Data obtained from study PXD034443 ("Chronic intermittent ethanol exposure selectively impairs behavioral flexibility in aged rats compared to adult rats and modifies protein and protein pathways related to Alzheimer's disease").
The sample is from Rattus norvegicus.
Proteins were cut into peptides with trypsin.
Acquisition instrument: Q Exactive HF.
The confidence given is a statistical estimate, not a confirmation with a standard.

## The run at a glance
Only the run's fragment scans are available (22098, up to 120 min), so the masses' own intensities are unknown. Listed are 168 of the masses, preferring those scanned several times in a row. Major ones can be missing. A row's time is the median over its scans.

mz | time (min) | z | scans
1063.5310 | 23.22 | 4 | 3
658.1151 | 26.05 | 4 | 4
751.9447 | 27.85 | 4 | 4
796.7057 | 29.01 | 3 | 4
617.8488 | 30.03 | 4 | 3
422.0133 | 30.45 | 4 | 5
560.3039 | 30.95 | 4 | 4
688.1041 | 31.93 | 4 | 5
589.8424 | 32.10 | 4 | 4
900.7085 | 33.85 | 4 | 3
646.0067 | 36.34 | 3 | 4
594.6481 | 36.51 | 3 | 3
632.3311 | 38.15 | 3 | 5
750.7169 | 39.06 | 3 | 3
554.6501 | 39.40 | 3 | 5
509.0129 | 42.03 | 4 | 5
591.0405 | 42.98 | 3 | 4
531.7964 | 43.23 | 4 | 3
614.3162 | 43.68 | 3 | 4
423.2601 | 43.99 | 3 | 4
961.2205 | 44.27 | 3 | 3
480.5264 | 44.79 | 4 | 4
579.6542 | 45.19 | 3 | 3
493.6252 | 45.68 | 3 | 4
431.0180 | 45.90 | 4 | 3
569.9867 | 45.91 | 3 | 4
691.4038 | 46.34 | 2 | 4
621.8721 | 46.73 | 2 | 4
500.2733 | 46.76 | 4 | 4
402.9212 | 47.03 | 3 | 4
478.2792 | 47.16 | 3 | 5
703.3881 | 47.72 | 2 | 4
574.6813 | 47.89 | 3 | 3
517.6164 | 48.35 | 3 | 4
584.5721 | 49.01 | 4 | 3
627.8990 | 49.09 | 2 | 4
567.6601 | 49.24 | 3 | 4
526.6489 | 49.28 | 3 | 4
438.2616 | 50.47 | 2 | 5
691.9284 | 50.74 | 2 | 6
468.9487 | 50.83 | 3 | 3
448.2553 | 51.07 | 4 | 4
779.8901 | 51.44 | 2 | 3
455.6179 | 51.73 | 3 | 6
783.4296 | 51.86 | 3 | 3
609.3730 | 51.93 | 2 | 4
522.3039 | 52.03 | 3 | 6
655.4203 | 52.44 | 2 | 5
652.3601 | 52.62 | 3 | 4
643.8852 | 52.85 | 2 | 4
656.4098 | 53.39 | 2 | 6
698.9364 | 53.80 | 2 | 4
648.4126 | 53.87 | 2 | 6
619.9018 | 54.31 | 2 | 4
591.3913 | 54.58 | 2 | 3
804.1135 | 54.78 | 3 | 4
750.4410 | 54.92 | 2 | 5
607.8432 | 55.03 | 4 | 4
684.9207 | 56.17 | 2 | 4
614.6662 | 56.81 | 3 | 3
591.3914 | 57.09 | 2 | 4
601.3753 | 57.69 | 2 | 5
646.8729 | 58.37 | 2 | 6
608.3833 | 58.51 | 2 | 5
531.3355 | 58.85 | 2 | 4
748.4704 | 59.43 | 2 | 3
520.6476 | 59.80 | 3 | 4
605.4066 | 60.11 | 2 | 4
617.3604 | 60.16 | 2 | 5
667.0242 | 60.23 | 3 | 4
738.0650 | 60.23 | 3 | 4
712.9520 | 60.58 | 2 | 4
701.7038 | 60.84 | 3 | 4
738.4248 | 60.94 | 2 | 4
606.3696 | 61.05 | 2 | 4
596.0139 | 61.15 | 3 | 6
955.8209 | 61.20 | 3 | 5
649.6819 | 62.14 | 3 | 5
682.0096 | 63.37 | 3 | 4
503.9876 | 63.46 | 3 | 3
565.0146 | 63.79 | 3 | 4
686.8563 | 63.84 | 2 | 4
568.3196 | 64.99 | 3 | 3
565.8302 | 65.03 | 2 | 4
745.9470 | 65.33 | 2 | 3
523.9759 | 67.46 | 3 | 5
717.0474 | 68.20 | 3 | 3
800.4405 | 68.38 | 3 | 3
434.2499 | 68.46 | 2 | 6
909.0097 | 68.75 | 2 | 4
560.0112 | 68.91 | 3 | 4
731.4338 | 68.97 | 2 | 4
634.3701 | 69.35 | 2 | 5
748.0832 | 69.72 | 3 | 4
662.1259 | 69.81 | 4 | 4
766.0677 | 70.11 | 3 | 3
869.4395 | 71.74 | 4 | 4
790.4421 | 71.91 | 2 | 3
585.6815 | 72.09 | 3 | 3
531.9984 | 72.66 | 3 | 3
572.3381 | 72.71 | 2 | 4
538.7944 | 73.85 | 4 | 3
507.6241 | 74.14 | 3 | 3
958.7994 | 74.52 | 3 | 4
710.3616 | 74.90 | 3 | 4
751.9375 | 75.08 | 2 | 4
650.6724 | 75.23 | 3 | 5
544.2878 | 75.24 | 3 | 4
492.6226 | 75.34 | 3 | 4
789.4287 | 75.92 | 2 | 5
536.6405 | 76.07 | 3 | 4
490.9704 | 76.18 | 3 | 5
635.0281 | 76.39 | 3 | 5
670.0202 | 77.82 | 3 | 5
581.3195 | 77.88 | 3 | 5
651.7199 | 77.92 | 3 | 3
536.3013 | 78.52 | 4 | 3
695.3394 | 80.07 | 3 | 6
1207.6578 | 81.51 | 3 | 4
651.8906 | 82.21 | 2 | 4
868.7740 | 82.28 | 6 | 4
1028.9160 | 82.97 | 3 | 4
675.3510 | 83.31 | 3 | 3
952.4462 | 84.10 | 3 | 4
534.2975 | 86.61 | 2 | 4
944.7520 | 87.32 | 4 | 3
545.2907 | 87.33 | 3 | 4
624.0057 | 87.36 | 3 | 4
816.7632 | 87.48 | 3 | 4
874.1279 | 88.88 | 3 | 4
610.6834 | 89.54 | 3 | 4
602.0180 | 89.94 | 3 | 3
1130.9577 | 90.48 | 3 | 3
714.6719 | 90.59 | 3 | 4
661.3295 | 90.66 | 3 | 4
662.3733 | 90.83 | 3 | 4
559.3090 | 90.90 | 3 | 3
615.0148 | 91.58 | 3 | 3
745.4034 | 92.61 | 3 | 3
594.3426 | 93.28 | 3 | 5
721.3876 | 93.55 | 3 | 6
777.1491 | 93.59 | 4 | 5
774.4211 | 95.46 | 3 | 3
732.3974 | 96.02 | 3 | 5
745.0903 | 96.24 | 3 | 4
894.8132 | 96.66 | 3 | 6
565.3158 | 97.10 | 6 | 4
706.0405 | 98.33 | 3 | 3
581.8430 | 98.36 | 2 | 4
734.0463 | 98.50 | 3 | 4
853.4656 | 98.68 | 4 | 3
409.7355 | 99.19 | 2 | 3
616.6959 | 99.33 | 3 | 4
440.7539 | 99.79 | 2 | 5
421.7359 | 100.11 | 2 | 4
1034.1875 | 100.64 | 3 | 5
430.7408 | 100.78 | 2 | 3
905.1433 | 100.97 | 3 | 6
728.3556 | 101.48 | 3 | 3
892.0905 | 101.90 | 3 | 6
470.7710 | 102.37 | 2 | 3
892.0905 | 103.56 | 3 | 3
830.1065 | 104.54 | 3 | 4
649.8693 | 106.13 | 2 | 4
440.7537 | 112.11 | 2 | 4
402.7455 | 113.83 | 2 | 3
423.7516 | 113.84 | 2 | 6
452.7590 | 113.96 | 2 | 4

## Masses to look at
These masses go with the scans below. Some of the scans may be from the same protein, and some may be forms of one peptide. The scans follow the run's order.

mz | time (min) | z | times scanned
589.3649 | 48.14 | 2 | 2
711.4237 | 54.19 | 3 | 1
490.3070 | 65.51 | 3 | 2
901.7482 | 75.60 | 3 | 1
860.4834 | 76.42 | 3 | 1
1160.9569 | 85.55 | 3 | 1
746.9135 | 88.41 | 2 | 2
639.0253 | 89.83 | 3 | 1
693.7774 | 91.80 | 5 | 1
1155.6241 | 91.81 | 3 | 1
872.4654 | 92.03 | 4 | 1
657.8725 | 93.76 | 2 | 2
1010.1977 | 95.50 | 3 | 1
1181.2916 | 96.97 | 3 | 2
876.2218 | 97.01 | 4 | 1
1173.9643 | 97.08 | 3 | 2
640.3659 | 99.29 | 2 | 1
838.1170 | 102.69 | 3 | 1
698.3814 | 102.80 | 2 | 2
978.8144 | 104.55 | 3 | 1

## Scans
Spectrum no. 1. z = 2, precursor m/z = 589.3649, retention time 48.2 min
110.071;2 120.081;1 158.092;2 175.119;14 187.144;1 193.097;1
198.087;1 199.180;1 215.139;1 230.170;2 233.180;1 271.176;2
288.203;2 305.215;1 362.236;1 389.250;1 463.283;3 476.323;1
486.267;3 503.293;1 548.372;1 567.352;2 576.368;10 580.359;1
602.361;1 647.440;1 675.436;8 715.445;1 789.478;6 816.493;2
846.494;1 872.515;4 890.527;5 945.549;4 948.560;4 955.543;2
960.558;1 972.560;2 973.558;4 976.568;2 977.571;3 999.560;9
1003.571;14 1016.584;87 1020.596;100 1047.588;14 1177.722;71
Putative peptide: (+304.21)-GTLVNTLR - very high, 99%
Source protein: Long-chain-fatty-acid--CoA ligase ACSBG1 (Acsbg1, Q924N5)
Fragment assignments:
158.092	y1-NH3
175.119	y1
271.176	y2-NH3
288.203	y2
305.215	whole tag
362.236	b1
389.250	y3
463.283	b2
486.267	y4-NH3
503.293	y4
548.372	a3
576.368	b3
580.359	prec-H2O^2
602.361	y5
647.440	a4
675.436	b4
715.445	y6
789.478	b5
816.493	y7
872.515	b6-H2O
890.527	b6
1177.722	prec

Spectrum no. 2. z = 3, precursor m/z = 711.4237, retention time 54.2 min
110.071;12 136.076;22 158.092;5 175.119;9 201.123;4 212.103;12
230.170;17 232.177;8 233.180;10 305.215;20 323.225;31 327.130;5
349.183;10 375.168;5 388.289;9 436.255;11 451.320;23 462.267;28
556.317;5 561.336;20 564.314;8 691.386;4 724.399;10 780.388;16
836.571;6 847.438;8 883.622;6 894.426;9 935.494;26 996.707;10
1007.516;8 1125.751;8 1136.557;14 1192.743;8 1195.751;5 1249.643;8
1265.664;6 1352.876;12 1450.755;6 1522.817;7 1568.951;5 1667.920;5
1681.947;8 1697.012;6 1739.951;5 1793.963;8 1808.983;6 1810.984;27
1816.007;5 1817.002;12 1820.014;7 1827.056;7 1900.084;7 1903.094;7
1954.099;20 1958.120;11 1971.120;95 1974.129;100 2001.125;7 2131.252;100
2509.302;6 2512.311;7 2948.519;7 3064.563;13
Putative peptide: (+304.21)-MQTDNLELK(+304.21)K(+304.21) - very high, 99%
Source protein: AP-2 complex subunit beta (Ap2b1, P62944) (or a close relative)
Fragment assignments:
305.215	whole tag
436.255	b1
451.320	y1
564.314	b2
780.388	b4
883.622	y2
894.426	b5
996.707	y3
1007.516	b6
1125.751	y4
1136.557	b7
1249.643	b8
1352.876	y6
1568.951	y8
1681.947	b9
1697.012	y9

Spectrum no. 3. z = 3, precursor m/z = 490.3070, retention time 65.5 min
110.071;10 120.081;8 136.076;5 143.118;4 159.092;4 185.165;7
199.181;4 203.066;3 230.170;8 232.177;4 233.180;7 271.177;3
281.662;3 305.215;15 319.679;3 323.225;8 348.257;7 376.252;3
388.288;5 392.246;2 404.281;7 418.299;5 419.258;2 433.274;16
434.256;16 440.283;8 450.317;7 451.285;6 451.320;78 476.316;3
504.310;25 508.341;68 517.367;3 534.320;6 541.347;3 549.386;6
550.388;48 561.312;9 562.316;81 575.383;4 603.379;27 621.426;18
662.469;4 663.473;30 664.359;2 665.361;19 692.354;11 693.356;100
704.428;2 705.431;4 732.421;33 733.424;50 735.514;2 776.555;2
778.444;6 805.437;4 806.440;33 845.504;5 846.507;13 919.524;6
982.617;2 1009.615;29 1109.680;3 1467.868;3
Putative peptide: (+304.21)-EQMILVK(+304.21) - very high, 99%
Source protein: Conserved oligomeric Golgi complex subunit 7 (Cog7, Q3T1G7)
Fragment assignments:
305.215	whole tag
434.256	b1
451.320	y1
534.320	a2
550.388	y2
562.316	b2
663.473	y3
665.361	a3
693.356	b3
776.555	y4
778.444	a4
806.440	b4
919.524	b5
Looks chimeric with: (+304.21)-QAVELLGK(+304.21) (3+, m/z 489.31): b2 504.310, y2 508.341, b3 603.379, y3 621.426, b4 732.421, b5 845.504

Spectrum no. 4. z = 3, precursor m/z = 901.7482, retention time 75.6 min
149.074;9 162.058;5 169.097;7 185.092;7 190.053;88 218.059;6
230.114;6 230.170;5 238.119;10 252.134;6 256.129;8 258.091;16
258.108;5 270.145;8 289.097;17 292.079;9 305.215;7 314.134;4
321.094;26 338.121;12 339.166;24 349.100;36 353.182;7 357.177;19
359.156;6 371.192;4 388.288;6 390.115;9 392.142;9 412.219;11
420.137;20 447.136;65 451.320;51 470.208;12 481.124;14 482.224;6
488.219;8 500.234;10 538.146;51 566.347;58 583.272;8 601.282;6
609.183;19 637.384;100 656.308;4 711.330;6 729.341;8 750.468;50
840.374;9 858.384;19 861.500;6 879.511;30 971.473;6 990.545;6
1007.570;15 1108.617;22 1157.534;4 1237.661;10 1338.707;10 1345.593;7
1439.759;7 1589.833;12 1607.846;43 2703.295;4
Putative peptide: (+42.01)-M(+15.99)MC(+57.02)GAPSATMPATTETQEIADK(+304.21) - high, 95%
Source protein: Cystatin-B (Cstb, P01041)
Fragment assignments:
162.058	a1
169.097	internal AP
185.092	internal PS
190.053	b1
218.059	internal C(+57.02)G
230.114	internal TQ
238.119	internal APS-H2O
252.134	internal PAT-H2O
256.129	internal APS
258.108	internal QE
270.145	internal PAT
289.097	internal C(+57.02)GA
292.079	internal MC(+57.02)
305.215	whole tag
321.094	b2
349.100	internal MC(+57.02)G
353.182	internal QEI-H2O
357.177	internal PSAT
359.156	internal ETQ
371.192	internal QEI
420.137	internal MC(+57.02)GA
451.320	y1
481.124	b3
488.219	internal PSATM
500.234	internal PATTE
538.146	b4
566.347	y2
601.282	internal PATTET
609.183	b5
637.384	y3
750.468	y4
861.500	y5-H2O
879.511	y5
990.545	y6-NH3
1007.570	y6
1108.617	y7
1237.661	y8
1338.707	y9
1439.759	y10
1589.833	y12-H2O
1607.846	y12

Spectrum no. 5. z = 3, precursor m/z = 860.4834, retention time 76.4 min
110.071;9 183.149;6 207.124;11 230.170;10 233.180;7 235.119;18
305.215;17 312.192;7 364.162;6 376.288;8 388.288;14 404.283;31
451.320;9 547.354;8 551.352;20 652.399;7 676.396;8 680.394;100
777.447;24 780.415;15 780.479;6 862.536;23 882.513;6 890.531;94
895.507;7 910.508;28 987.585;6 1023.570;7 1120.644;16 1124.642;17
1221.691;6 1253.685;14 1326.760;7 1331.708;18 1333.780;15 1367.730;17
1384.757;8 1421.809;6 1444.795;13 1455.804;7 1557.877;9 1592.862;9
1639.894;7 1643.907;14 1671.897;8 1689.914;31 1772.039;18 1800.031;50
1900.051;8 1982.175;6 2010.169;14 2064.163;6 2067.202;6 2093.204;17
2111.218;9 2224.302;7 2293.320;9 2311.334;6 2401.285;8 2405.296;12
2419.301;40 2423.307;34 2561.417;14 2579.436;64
Putative peptide: (+304.21)-VFEPLPHENK(+304.21)PLTLSSY - very high, 99%
Source protein: Cystatin-B (Cstb, P01041)
Fragment assignments:
110.071	H immonium
207.124	internal PH-CO
235.119	internal PH
305.215	whole tag
312.192	internal PLT
364.162	internal PHE
376.288	a1
404.283	b1
547.354	internal NK(+304.21)
551.352	b2
652.399	a3
676.396	internal ENK(+304.21)
680.394	b3
777.447	b4
780.415	y7
862.536	a5
890.531	b5
910.508	internal PHENK(+304.21)
987.585	b6
1124.642	b7
1253.685	b8
1326.760	y9
1367.730	b9
1455.804	y10
1592.862	y11
1671.897	y12-H2O
1689.914	y12
1772.039	a10
1800.031	b10
1900.051	y14
1982.175	a12
2010.169	b12
2093.204	b13-H2O
2111.218	b13
2224.302	b14
2293.320	b15-H2O
2311.334	b15
2579.436	prec

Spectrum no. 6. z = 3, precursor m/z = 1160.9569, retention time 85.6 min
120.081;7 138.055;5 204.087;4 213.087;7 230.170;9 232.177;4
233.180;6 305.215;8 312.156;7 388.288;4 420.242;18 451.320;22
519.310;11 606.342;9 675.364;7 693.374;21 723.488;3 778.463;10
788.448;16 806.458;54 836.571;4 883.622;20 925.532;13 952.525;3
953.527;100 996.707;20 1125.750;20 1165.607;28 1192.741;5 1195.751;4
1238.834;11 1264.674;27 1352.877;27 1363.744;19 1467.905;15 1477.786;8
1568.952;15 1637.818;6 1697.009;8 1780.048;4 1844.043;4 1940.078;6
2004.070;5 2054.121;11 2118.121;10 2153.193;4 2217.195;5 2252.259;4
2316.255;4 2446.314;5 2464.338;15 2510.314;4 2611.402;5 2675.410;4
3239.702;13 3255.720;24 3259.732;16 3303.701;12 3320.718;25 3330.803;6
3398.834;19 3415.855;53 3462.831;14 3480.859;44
Against scan 2, this peptide measures about 1348.60 Da heavier. Recurring here: scan 2's y1, y2, y3, y4, y6, y8 and y9.
Putative peptide: (+304.21)-DVSSLFPDVVNC(+57.02)M(+15.99)QTDNLELK(+304.21)K(+304.21) - very high, 99%
Source protein: AP-2 complex subunit beta (Ap2b1, P62944)
Fragment assignments:
120.081	F immonium
213.087	internal PD
305.215	whole tag
312.156	internal PDV
420.242	b1
451.320	y1
519.310	b2
606.342	b3
675.364	b4-H2O
693.374	b4
778.463	a5
788.448	b5-H2O
806.458	b5
883.622	y2
925.532	a6
953.527	b6
996.707	y3
1125.750	y4
1165.607	b8
1238.834	y5
1264.674	b9
1352.877	y6
1363.744	b10
1467.905	y7
1477.786	b11
1568.952	y8
1637.818	b12
1697.009	y9
1780.048	y10-CH4SO
1844.043	y10
1940.078	y11-CH4SO
2004.070	y11
2054.121	y12-CH4SO
2118.121	y12
2153.193	y13-CH4SO
2217.195	y13
2252.259	y14-CH4SO
2316.255	y14
2464.338	y16-CH4SO
2510.314	y16-H2O
2611.402	y17-CH4SO
2675.410	y17
3480.859	prec

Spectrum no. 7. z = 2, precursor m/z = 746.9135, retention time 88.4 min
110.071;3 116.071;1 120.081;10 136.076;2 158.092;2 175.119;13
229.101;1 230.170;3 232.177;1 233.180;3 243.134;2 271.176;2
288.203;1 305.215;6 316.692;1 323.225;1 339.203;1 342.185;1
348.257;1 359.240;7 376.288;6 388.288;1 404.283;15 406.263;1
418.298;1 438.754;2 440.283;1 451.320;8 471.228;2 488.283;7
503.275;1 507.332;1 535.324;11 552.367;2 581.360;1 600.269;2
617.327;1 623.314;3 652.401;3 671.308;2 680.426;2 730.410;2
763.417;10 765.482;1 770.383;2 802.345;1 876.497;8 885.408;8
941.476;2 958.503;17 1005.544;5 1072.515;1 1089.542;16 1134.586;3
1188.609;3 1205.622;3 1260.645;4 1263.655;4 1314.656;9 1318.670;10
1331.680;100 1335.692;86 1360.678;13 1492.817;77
Putative peptide: (+304.21)-VMPMLEEALR - very high, 99%
Source protein: Importin 4 (Predicted), isoform CRA_b (Ipo4, A6KH24)
Fragment assignments:
158.092	y1-NH3
175.119	y1
271.176	y2-NH3
288.203	y2
305.215	whole tag
342.185	internal PML
359.240	y3
376.288	a1
404.283	b1
471.228	internal PMLE
488.283	y4
507.332	a2
535.324	b2
600.269	internal PMLEE
617.327	y5
671.308	internal PMLEEA
730.410	y6
763.417	b4
876.497	b5
941.476	y8-NH3
958.503	y8
1005.544	b6
1072.515	y9-NH3
1089.542	y9
1134.586	b7
1205.622	b8
1492.817	prec

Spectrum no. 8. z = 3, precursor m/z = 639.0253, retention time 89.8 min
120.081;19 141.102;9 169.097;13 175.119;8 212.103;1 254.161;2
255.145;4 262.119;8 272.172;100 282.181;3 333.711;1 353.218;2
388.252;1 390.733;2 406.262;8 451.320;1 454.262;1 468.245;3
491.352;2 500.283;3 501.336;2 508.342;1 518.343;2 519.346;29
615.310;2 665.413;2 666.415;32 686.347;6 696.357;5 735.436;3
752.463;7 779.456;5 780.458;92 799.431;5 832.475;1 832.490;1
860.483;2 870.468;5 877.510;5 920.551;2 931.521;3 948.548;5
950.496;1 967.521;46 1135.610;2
Putative peptide: (+304.21)-TLFNPAPAIADLDPR - very high, 99%
Source protein: Ribokinase (Rbks, A6HA35)
Fragment assignments:
120.081	F immonium
141.102	internal PA-CO
169.097	internal PA
175.119	y1
212.103	internal NP
254.161	y2-H2O
255.145	y2-NH3
262.119	internal FN
272.172	y2
282.181	internal PAI
353.218	internal APAI
406.262	b1
468.245	internal PAIAD
491.352	a2
500.283	y4
501.336	b2-H2O
519.346	b2
615.310	y5
666.415	b3
686.347	y6
752.463	a4
780.458	b4
799.431	y7
860.483	b5-NH3
870.468	y8
877.510	b5
920.551	a6
931.521	b6-NH3
948.548	b6
950.496	y9-NH3
967.521	y9
1135.610	y11

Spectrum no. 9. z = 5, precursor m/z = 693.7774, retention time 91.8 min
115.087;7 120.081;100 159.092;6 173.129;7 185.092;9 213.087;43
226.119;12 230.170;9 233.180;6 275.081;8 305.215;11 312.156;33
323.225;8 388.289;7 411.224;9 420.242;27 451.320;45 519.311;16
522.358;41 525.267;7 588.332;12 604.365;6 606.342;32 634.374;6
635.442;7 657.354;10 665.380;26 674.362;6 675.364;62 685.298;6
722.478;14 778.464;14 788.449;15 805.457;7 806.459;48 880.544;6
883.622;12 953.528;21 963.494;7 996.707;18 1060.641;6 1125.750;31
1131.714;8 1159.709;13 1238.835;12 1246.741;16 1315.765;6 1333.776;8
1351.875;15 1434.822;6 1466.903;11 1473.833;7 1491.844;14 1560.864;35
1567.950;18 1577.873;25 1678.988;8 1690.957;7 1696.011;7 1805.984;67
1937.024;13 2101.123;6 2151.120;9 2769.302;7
Against scan 6, this peptide measures about 16.00 Da lighter. Shared peaks include that scan's b3, b5, b6, y1, y2, y3, y4 and y5.
Putative peptide: (+304.21)-DVSSLFPDVVNC(+57.02)MQTDNLELK(+304.21)K(+304.21) - high, 90%
Source protein: AP-2 complex subunit beta (Ap2b1, P62944)
Fragment assignments:
120.081	F immonium
185.092	internal PD-CO
213.087	internal PD
275.081	internal NC(+57.02)
305.215	whole tag
312.156	internal PDV
411.224	internal PDVV
420.242	b1
451.320	y1
519.311	b2
525.267	internal PDVVN
588.332	b3-H2O
606.342	b3
675.364	b4-H2O
685.298	internal PDVVNC(+57.02)
778.464	a5
788.449	b5-H2O
806.459	b5
883.622	y2
953.528	b6
996.707	y3
1125.750	y4
1238.835	y5
1678.988	y9-H2O

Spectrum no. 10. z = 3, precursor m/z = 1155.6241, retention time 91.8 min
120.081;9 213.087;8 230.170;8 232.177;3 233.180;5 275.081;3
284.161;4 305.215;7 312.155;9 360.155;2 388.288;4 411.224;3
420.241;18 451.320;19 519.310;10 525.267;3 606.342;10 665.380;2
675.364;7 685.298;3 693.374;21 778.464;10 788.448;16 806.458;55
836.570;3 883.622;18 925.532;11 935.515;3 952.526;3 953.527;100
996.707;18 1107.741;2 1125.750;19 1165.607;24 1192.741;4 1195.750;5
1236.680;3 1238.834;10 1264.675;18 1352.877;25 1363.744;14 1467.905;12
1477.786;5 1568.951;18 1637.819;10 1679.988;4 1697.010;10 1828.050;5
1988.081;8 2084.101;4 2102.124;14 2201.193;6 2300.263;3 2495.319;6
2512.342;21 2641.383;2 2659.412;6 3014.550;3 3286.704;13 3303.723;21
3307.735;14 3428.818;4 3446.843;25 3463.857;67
The same neutral mass as scan 9, in a different charge state and at about the same time. The peaks in common include that scan's b3, b5, b6, y1, y2, y3, y4 and y5.
Putative peptide: (+304.21)-DVSSLFPDVVNC(+57.02)MQTDNLELK(+304.21)K(+304.21) - very high, 99%
Source protein: AP-2 complex subunit beta (Ap2b1, P62944)
Fragment assignments:
120.081	F immonium
213.087	internal PD
275.081	internal NC(+57.02)
305.215	whole tag
312.155	internal PDV
360.155	internal FPD
411.224	internal PDVV
420.241	b1
451.320	y1
519.310	b2
525.267	internal PDVVN
606.342	b3
665.380	a4
675.364	b4-H2O
685.298	internal PDVVNC(+57.02)
693.374	b4
778.464	a5
788.448	b5-H2O
806.458	b5
883.622	y2
925.532	a6
935.515	b6-H2O
953.527	b6
996.707	y3
1107.741	y4-H2O
1125.750	y4
1165.607	b8
1236.680	a9
1238.834	y5
1264.675	b9
1352.877	y6
1363.744	b10
1467.905	y7
1477.786	b11
1568.951	y8
1637.819	b12
1679.988	y9-NH3
1697.010	y9
1828.050	y10
1988.081	y11
2084.101	y12-H2O
2102.124	y12
2201.193	y13
2300.263	y14
2495.319	y16-NH3
2512.342	y16
2641.383	y17-H2O
2659.412	y17
3014.550	b21

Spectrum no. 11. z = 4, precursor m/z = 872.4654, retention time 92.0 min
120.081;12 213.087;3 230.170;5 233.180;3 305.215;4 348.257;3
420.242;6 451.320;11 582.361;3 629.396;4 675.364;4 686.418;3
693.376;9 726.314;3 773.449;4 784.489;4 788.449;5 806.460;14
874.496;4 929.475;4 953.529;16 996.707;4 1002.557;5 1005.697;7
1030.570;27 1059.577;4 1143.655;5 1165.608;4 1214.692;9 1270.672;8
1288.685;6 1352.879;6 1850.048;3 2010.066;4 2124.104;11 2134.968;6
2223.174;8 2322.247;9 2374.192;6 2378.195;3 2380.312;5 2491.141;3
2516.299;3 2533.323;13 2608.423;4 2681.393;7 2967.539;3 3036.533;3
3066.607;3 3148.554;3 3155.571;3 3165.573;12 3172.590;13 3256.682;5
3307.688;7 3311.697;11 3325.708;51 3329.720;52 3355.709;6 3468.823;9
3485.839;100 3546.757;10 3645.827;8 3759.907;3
Compared with scan 9, this peptide measures about 21.98 Da heavier. The peaks in common include that scan's b1, b5, b6, y1 and y3.
Putative peptide: (+304.21)-DVSSLFPDVVNC(+57.02)MQTDNLELK(+304.21)K(+304.21) plus a sodium ion in place of a proton (+21.982 Da), site not determined - high, 90%
Source protein: AP-2 complex subunit beta (Ap2b1, P62944)
Fragment assignments:
120.081	F immonium
305.215	whole tag
420.242	b1
451.320	y1
675.364	b4-H2O
693.376	b4
788.449	b5-H2O
806.460	b5
953.529	b6
996.707	y3
1165.608	b8
1352.879	y6
1850.048	y10
2010.066	y11
2124.104	y12
2134.968	b16
2223.174	y13
2322.247	y14
2491.141	b19
2516.299	y16-H2O
2681.393	y17
3036.533	b21

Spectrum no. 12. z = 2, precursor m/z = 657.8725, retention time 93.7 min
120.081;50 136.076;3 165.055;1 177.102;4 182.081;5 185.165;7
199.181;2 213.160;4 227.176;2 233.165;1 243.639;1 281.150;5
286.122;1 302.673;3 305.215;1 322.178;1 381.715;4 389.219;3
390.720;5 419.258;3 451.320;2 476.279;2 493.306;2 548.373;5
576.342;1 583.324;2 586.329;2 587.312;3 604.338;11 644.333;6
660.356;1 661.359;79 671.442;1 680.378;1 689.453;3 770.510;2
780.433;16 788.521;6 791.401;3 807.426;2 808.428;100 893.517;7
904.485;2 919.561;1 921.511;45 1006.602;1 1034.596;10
Putative peptide: (+304.21)-NGQGFILVY - very high, 99%
Source protein: Ras-related protein Rap-2b (Rap2b, P61227)
Fragment assignments:
120.081	F immonium
136.076	Y immonium
182.081	y1
185.165	internal LV-CO
199.181	internal IL-CO
213.160	internal LV
227.176	internal IL
281.150	y2
305.215	whole tag
419.258	b1
476.279	b2
576.342	a3
586.329	b3-H2O
587.312	b3-NH3
604.338	b3
644.333	b4-NH3
661.359	b4
780.433	a5
791.401	b5-NH3
808.428	b5
893.517	a6
904.485	b6-NH3
921.511	b6
1006.602	a7
1034.596	b7

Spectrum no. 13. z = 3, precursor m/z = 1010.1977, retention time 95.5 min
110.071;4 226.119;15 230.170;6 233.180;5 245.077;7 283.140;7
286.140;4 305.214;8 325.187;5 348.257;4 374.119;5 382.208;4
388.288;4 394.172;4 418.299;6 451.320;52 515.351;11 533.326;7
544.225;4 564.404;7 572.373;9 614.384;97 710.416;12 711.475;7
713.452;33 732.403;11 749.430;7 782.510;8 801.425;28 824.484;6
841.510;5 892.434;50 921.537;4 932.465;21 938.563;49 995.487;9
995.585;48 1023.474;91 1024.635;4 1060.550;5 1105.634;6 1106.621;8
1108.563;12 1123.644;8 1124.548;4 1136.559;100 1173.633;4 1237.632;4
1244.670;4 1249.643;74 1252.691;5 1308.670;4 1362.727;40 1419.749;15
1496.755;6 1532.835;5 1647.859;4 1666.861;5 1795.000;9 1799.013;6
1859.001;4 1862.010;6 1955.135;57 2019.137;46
Putative peptide: (+304.21)-PLGC(+57.02)C(+57.02)MILIGIDEEQGPQVYK(+304.21) - very high, 98%
Source protein: Proteasome subunit alpha type-6 (Psma6, P60901)
Fragment assignments:
226.119	internal PQ
245.077	internal DE
283.140	internal QGP
286.140	internal GID
305.214	whole tag
325.187	internal PQV
374.119	internal DEE
382.208	internal GPQV
451.320	y1
515.351	b2
572.373	b3
614.384	y2
713.452	y3
732.403	b4
824.484	y4-NH3
841.510	y4
892.434	b5
921.537	y5-NH3
938.563	y5
995.585	y6
1023.474	b6
1106.621	y7-NH3
1108.563	a7
1123.644	y7
1136.559	b7
1249.643	b8
1252.691	y8
1362.727	b9
1419.749	b10
1496.755	y10
1532.835	b11
1647.859	b12
1666.861	y12

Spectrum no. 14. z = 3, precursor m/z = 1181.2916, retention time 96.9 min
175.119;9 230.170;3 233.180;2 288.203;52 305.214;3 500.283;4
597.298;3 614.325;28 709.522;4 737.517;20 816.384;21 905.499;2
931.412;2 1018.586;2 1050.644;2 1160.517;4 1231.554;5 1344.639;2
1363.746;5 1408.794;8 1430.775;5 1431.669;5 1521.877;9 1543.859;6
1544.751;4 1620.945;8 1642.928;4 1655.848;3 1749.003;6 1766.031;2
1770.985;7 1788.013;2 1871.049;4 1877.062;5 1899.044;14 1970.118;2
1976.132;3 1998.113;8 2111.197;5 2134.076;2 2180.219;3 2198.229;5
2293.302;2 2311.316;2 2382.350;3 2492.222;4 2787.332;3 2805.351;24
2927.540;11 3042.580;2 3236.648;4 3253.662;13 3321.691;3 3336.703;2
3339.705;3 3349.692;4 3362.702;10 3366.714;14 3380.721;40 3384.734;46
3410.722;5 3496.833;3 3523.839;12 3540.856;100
Putative peptide: (+304.21)-K(+304.21)PSETQELVQQVLSLATQDSDNPDLR with a sodium ion in place of a proton (+21.982 Da) (unlocalised) - high, 90%
Source protein: AP-2 complex subunit beta (Ap2b1, P62944)
Fragment assignments:
175.119	y1
288.203	y2
305.214	whole tag
500.283	y4
597.298	y5-NH3
614.325	y5
709.522	a1
737.517	b1
816.384	y7
931.412	y8
1050.644	b4
1160.517	y10
1231.554	y11
1344.639	y12
1363.746	b19^2
1430.775	b7
1431.669	y13
1543.859	b8
1544.751	y14
1642.928	b9
1770.985	b10
1871.049	a11
1899.044	b11
1970.118	a12
1998.113	b12
2111.197	b13
2180.219	b14-H2O
2198.229	b14
2293.302	b15-H2O
2311.316	b15
2382.350	b16
2492.222	y22
2787.332	y25-H2O
2805.351	y25
3042.580	b22
3236.648	b24-H2O

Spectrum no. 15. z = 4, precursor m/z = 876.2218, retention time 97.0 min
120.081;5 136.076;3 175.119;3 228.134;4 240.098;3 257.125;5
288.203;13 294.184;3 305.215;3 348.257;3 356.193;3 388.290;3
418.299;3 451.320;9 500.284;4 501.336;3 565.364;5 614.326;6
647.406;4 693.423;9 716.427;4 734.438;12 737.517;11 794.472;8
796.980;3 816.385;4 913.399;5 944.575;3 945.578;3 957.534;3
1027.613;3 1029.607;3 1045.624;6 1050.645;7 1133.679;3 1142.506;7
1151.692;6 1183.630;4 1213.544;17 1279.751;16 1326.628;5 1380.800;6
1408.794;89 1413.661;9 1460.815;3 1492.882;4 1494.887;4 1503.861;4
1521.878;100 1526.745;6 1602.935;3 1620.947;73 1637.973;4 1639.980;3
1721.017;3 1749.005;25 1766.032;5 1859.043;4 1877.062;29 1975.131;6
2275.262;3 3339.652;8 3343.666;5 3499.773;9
Relative to scan 14, this peptide measures about 39.99 Da lighter. The peaks in common include that scan's b1, b4, y1, y2, y4, y5 and y7.
Putative peptide: (+304.21)-K(+304.21)PSETQELVQQVLSLATQD(-18.01)SDNPDLR - moderate, 75%; alternatively (+304.21)-K(+304.21)PSETQELVQQVLSLAT(-18.01)QDSDNPDLR - very low, 10%
Source protein: AP-2 complex subunit beta (Ap2b1, P62944)
Fragment assignments for the leading candidate:
175.119	y1
228.134	internal VQ
257.125	internal QQ
288.203	y2
305.215	whole tag
356.193	internal VQQ
500.284	y4
614.326	y5
737.517	b1
816.385	y7
913.399	y8
1050.645	b4
1133.679	b5-H2O
1142.506	y10
1151.692	b5
1213.544	y11
1279.751	b6
1326.628	y12
1380.800	a7
1408.794	b7
1413.661	y13
1503.861	b8-H2O
1521.878	b8
1526.745	y14
1602.935	b9-H2O
1620.947	b9
1721.017	a10
1749.005	b10
1859.043	b11-H2O
1877.062	b11

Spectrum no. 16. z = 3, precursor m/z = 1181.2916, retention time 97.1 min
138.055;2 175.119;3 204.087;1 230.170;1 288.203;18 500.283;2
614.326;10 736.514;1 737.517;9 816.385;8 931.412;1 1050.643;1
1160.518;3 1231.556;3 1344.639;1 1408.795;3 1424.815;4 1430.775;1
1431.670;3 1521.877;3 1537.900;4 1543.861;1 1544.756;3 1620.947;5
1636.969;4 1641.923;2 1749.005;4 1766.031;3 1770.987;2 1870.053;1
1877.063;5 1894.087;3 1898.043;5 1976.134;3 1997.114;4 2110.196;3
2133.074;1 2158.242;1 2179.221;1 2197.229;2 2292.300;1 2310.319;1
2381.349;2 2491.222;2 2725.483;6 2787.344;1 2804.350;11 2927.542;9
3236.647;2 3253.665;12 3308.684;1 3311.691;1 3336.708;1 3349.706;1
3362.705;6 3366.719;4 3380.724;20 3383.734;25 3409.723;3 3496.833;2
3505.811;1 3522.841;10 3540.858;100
Same neutral mass and time as scan 14, whose y5, y7, y8, y10, y11, y12, y13 and y14 recur. So it is probably the same peptide, although on its own this scan gives no match.
Putative peptide: unassigned

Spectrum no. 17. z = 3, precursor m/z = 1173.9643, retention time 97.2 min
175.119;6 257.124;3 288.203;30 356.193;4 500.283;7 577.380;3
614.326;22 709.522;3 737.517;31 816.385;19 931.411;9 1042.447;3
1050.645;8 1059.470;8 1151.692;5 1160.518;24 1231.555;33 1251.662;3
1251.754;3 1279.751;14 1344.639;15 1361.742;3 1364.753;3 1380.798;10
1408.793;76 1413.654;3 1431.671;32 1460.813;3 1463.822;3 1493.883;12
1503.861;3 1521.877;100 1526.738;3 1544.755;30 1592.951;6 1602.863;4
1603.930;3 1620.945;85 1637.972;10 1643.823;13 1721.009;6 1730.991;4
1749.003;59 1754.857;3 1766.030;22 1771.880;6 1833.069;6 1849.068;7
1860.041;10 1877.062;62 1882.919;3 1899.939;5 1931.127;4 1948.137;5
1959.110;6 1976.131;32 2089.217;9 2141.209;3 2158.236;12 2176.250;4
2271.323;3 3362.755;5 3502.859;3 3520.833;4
Against scan 14, this peptide measures about 21.98 Da lighter. Recurring here: scan 14's y5, y7, y8, y10, y11, y12, y13 and y14. Moved by the same mass: scan 14's b7 to 1408.793, b8 to 1521.877, b9 to 1620.945, b10 to 1749.003, b11 to 1877.062.
Putative peptide: (+304.21)-K(+304.21)PSETQELVQQVLSLATQDSDNPDLR - very high, 99%
Source protein: AP-2 complex subunit beta (Ap2b1, P62944)
Fragment assignments:
175.119	y1
257.124	internal QQ
288.203	y2
356.193	internal VQQ
500.283	y4
614.326	y5
709.522	a1
737.517	b1
816.385	y7
931.411	y8
1042.447	y9-NH3
1050.645	b4
1059.470	y9
1151.692	b5
1160.518	y10
1231.555	y11
1251.754	a6
1279.751	b6
1344.639	y12
1380.798	a7
1408.793	b7
1413.654	y13-H2O
1431.671	y13
1493.883	a8
1503.861	b8-H2O
1521.877	b8
1526.738	y14-H2O
1544.755	y14
1592.951	a9
1603.930	b9-NH3
1620.945	b9
1643.823	y15
1721.009	a10
1730.991	b10-H2O
1749.003	b10
1754.857	y16-NH3
1771.880	y16
1849.068	a11
1860.041	b11-NH3
1877.062	b11
1882.919	y17-NH3
1899.939	y17
1948.137	a12
1959.110	b12-NH3
1976.131	b12
2089.217	b13
2158.236	b14-H2O
2176.250	b14
2271.323	b15-H2O

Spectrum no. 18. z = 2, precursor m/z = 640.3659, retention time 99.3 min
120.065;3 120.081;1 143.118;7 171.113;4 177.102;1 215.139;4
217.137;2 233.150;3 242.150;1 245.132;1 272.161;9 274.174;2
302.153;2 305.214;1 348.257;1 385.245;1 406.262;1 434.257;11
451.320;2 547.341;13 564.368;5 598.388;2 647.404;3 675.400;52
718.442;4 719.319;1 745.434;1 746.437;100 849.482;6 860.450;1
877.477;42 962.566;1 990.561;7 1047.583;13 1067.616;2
Putative peptide: (+304.21)-ELQAMLGLT - very high, 99%
Source protein: Importin 4 (Predicted), isoform CRA_b (Ipo4, A6KH24)
Fragment assignments:
120.065	y1
143.118	internal LG-CO
171.113	internal LG
215.139	y2-H2O
217.137	internal ML-CO
233.150	y2
242.150	internal LQ
245.132	internal ML
272.161	y3-H2O
302.153	internal MLG
305.214	whole tag
385.245	y4-H2O
406.262	a1
434.257	b1
547.341	b2
647.404	a3
675.400	b3
718.442	a4
746.437	b4
849.482	a5
860.450	b5-NH3
877.477	b5
962.566	a6
990.561	b6
1047.583	b7

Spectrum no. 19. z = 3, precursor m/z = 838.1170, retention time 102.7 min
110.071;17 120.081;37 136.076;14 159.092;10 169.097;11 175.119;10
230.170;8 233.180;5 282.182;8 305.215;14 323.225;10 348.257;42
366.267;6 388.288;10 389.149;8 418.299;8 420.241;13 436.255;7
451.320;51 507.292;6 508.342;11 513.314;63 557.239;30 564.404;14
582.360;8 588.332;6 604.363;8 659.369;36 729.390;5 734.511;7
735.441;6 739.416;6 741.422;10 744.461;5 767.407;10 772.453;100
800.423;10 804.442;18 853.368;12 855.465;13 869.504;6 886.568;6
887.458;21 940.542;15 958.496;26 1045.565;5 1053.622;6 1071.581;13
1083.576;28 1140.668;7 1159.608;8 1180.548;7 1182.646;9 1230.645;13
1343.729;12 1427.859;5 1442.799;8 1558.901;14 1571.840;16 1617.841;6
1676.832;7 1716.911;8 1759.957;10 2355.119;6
Putative peptide: (+304.21)-DPAALPALC(+57.02)DLLASATDPQIR - very high, 99%
Source protein: Importin 4 (Predicted), isoform CRA_b (Ipo4, A6KH24)
Fragment assignments:
175.119	y1
282.182	internal ALP
305.215	whole tag
389.149	internal LC(+57.02)D
420.241	b1
513.314	y4
557.239	internal PALC(+57.02)D
588.332	b3
659.369	b4
729.390	y6
744.461	a5
772.453	b5
800.423	y7
869.504	b6
887.458	y8
940.542	b7
958.496	y9
1053.622	b8
1071.581	y10

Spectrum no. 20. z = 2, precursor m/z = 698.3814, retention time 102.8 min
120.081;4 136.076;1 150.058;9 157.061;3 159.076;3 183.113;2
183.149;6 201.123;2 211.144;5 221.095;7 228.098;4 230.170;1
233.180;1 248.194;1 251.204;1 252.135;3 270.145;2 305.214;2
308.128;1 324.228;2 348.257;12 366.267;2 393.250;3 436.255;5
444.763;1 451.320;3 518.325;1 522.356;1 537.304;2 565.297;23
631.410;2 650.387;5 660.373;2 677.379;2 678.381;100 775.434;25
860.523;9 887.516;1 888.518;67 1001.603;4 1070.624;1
Putative peptide: (+304.21)-MELPIISSAM - very high, 99%
Source protein: Long-chain-fatty-acid--CoA ligase ACSBG1 (Acsbg1, Q924N5)
Fragment assignments:
150.058	y1
159.076	internal SA
183.113	internal IS-H2O
183.149	internal LP-CO
201.123	internal IS
211.144	internal LP
221.095	y2
305.214	whole tag
308.128	y3
324.228	internal LPI
436.255	b1
537.304	a2
565.297	b2
650.387	a3
660.373	b3-H2O
678.381	b3
775.434	b4
860.523	a5
888.518	b5
1001.603	b6
1070.624	b7-H2O

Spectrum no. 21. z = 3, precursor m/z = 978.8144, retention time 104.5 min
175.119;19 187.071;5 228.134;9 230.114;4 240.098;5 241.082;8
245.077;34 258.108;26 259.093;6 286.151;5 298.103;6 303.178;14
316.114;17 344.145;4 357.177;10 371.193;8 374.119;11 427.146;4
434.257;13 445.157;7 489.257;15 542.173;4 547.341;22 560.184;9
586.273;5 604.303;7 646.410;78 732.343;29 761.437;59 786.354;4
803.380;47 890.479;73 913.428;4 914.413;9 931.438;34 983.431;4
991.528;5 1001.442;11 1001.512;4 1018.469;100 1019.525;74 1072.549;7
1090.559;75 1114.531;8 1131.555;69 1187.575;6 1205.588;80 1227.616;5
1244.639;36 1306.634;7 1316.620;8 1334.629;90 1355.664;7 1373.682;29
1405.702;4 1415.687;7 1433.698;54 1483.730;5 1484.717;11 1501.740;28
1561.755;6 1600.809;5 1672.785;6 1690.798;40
Putative peptide: (+304.21)-ELVDEEADEVQELLSQAENWQR - very high, 99%
Source protein: Laminin subunit alpha-4 (Lama4, F1LTF8)
Fragment assignments:
175.119	y1
187.071	internal AD
228.134	internal VQ
230.114	internal QE-CO
240.098	internal QE-H2O
241.082	internal EE-H2O
245.077	internal DE
258.108	internal QE
259.093	internal EE
286.151	y2-NH3
298.103	internal EAD-H2O
303.178	y2
316.114	internal EAD
344.145	internal VDE
357.177	internal EVQ
371.193	internal QEL
374.119	internal DEE
434.257	b1
445.157	internal DEEA
489.257	y3
547.341	b2
586.273	y4-NH3
646.410	b3
732.343	y5
761.437	b4
786.354	y6-NH3
803.380	y6
890.479	b5
913.428	y7-H2O
914.413	y7-NH3
931.438	y7
991.528	a6
1001.442	y8-NH3
1001.512	b6-H2O
1018.469	y8
1019.525	b6
1072.549	b7-H2O
1090.559	b7
1114.531	y9-NH3
1131.555	y9
1187.575	b8-H2O
1205.588	b8
1227.616	y10-NH3
1244.639	y10
1306.634	a9
1316.620	b9-H2O
1334.629	b9
1355.664	y11-H2O
1373.682	y11
1405.702	a10
1415.687	b10-H2O
1433.698	b10
1483.730	y12-H2O
1484.717	y12-NH3
1501.740	y12
1561.755	b11
1600.809	y13
1672.785	b12-H2O
1690.798	b12

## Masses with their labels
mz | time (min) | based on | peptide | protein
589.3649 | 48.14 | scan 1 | (+304.21)-GTLVNTLR | Acsbg1
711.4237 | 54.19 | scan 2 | (+304.21)-MQTDNLELK(+304.21)K(+304.21) | Ap2b1 (or a close relative)
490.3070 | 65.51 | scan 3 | (+304.21)-EQMILVK(+304.21) | Cog7
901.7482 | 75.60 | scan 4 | (+42.01)-M(+15.99)MC(+57.02)GAPSATMPATTETQEIADK(+304.21) | Cstb
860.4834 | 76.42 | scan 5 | (+304.21)-VFEPLPHENK(+304.21)PLTLSSY | Cstb
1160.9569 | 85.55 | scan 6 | (+304.21)-DVSSLFPDVVNC(+57.02)M(+15.99)QTDNLELK(+304.21)K(+304.21) | Ap2b1
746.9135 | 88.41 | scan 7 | (+304.21)-VMPMLEEALR | Ipo4
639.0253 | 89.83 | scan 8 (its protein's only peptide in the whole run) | (+304.21)-TLFNPAPAIADLDPR | Rbks (rests on one peptide)
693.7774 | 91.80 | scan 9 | (+304.21)-DVSSLFPDVVNC(+57.02)MQTDNLELK(+304.21)K(+304.21) | Ap2b1
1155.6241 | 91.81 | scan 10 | (+304.21)-DVSSLFPDVVNC(+57.02)MQTDNLELK(+304.21)K(+304.21) | Ap2b1
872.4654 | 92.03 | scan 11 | (+304.21)-DVSSLFPDVVNC(+57.02)MQTDNLELK(+304.21)K(+304.21) with a sodium ion in place of a proton (+21.982 Da) (unlocalised) | Ap2b1
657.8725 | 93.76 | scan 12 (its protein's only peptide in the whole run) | (+304.21)-NGQGFILVY | Rap2b (rests on one peptide)
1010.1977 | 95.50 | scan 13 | (+304.21)-PLGC(+57.02)C(+57.02)MILIGIDEEQGPQVYK(+304.21) | Psma6
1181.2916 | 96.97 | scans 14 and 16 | (+304.21)-K(+304.21)PSETQELVQQVLSLATQDSDNPDLR plus a sodium ion in place of a proton (+21.982 Da), site not determined | Ap2b1
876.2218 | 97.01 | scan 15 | (+304.21)-K(+304.21)PSETQELVQQVLSLATQD(-18.01)SDNPDLR (site uncertain) | Ap2b1
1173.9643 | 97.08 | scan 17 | (+304.21)-K(+304.21)PSETQELVQQVLSLATQDSDNPDLR | Ap2b1
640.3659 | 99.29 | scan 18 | (+304.21)-ELQAMLGLT | Ipo4
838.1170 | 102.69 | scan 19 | (+304.21)-DPAALPALC(+57.02)DLLASATDPQIR | Ipo4
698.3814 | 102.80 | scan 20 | (+304.21)-MELPIISSAM | Acsbg1
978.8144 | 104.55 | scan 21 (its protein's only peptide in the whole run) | (+304.21)-ELVDEEADEVQELLSQAENWQR | Lama4 (rests on one peptide)

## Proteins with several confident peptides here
- Scans 1 and 20: 2 peptides of Long-chain-fatty-acid--CoA ligase ACSBG1 (Acsbg1, Q924N5). These scans cover residues 355-362 and 586-595 of its 721 residues.
- Scans 2, 6, 9, 10, 11, 14, 15 and 17: 3 peptides of AP-2 complex subunit beta (Ap2b1, P62944). These scans cover residues 46-67 and 495-520 of its 937 residues. 1 of the peptides could also come from a close relative.
- Scans 4 and 5: 2 peptides of Cystatin-B (Cstb, P01041). These scans cover residues 1-22 and 69-85 of its 98 residues.
- Scans 7, 18 and 19: 3 peptides of Importin 4 (Predicted), isoform CRA_b (Ipo4, A6KH24). These scans cover residues 34-54, 353-362 and 1073-1081 of its 1081 residues.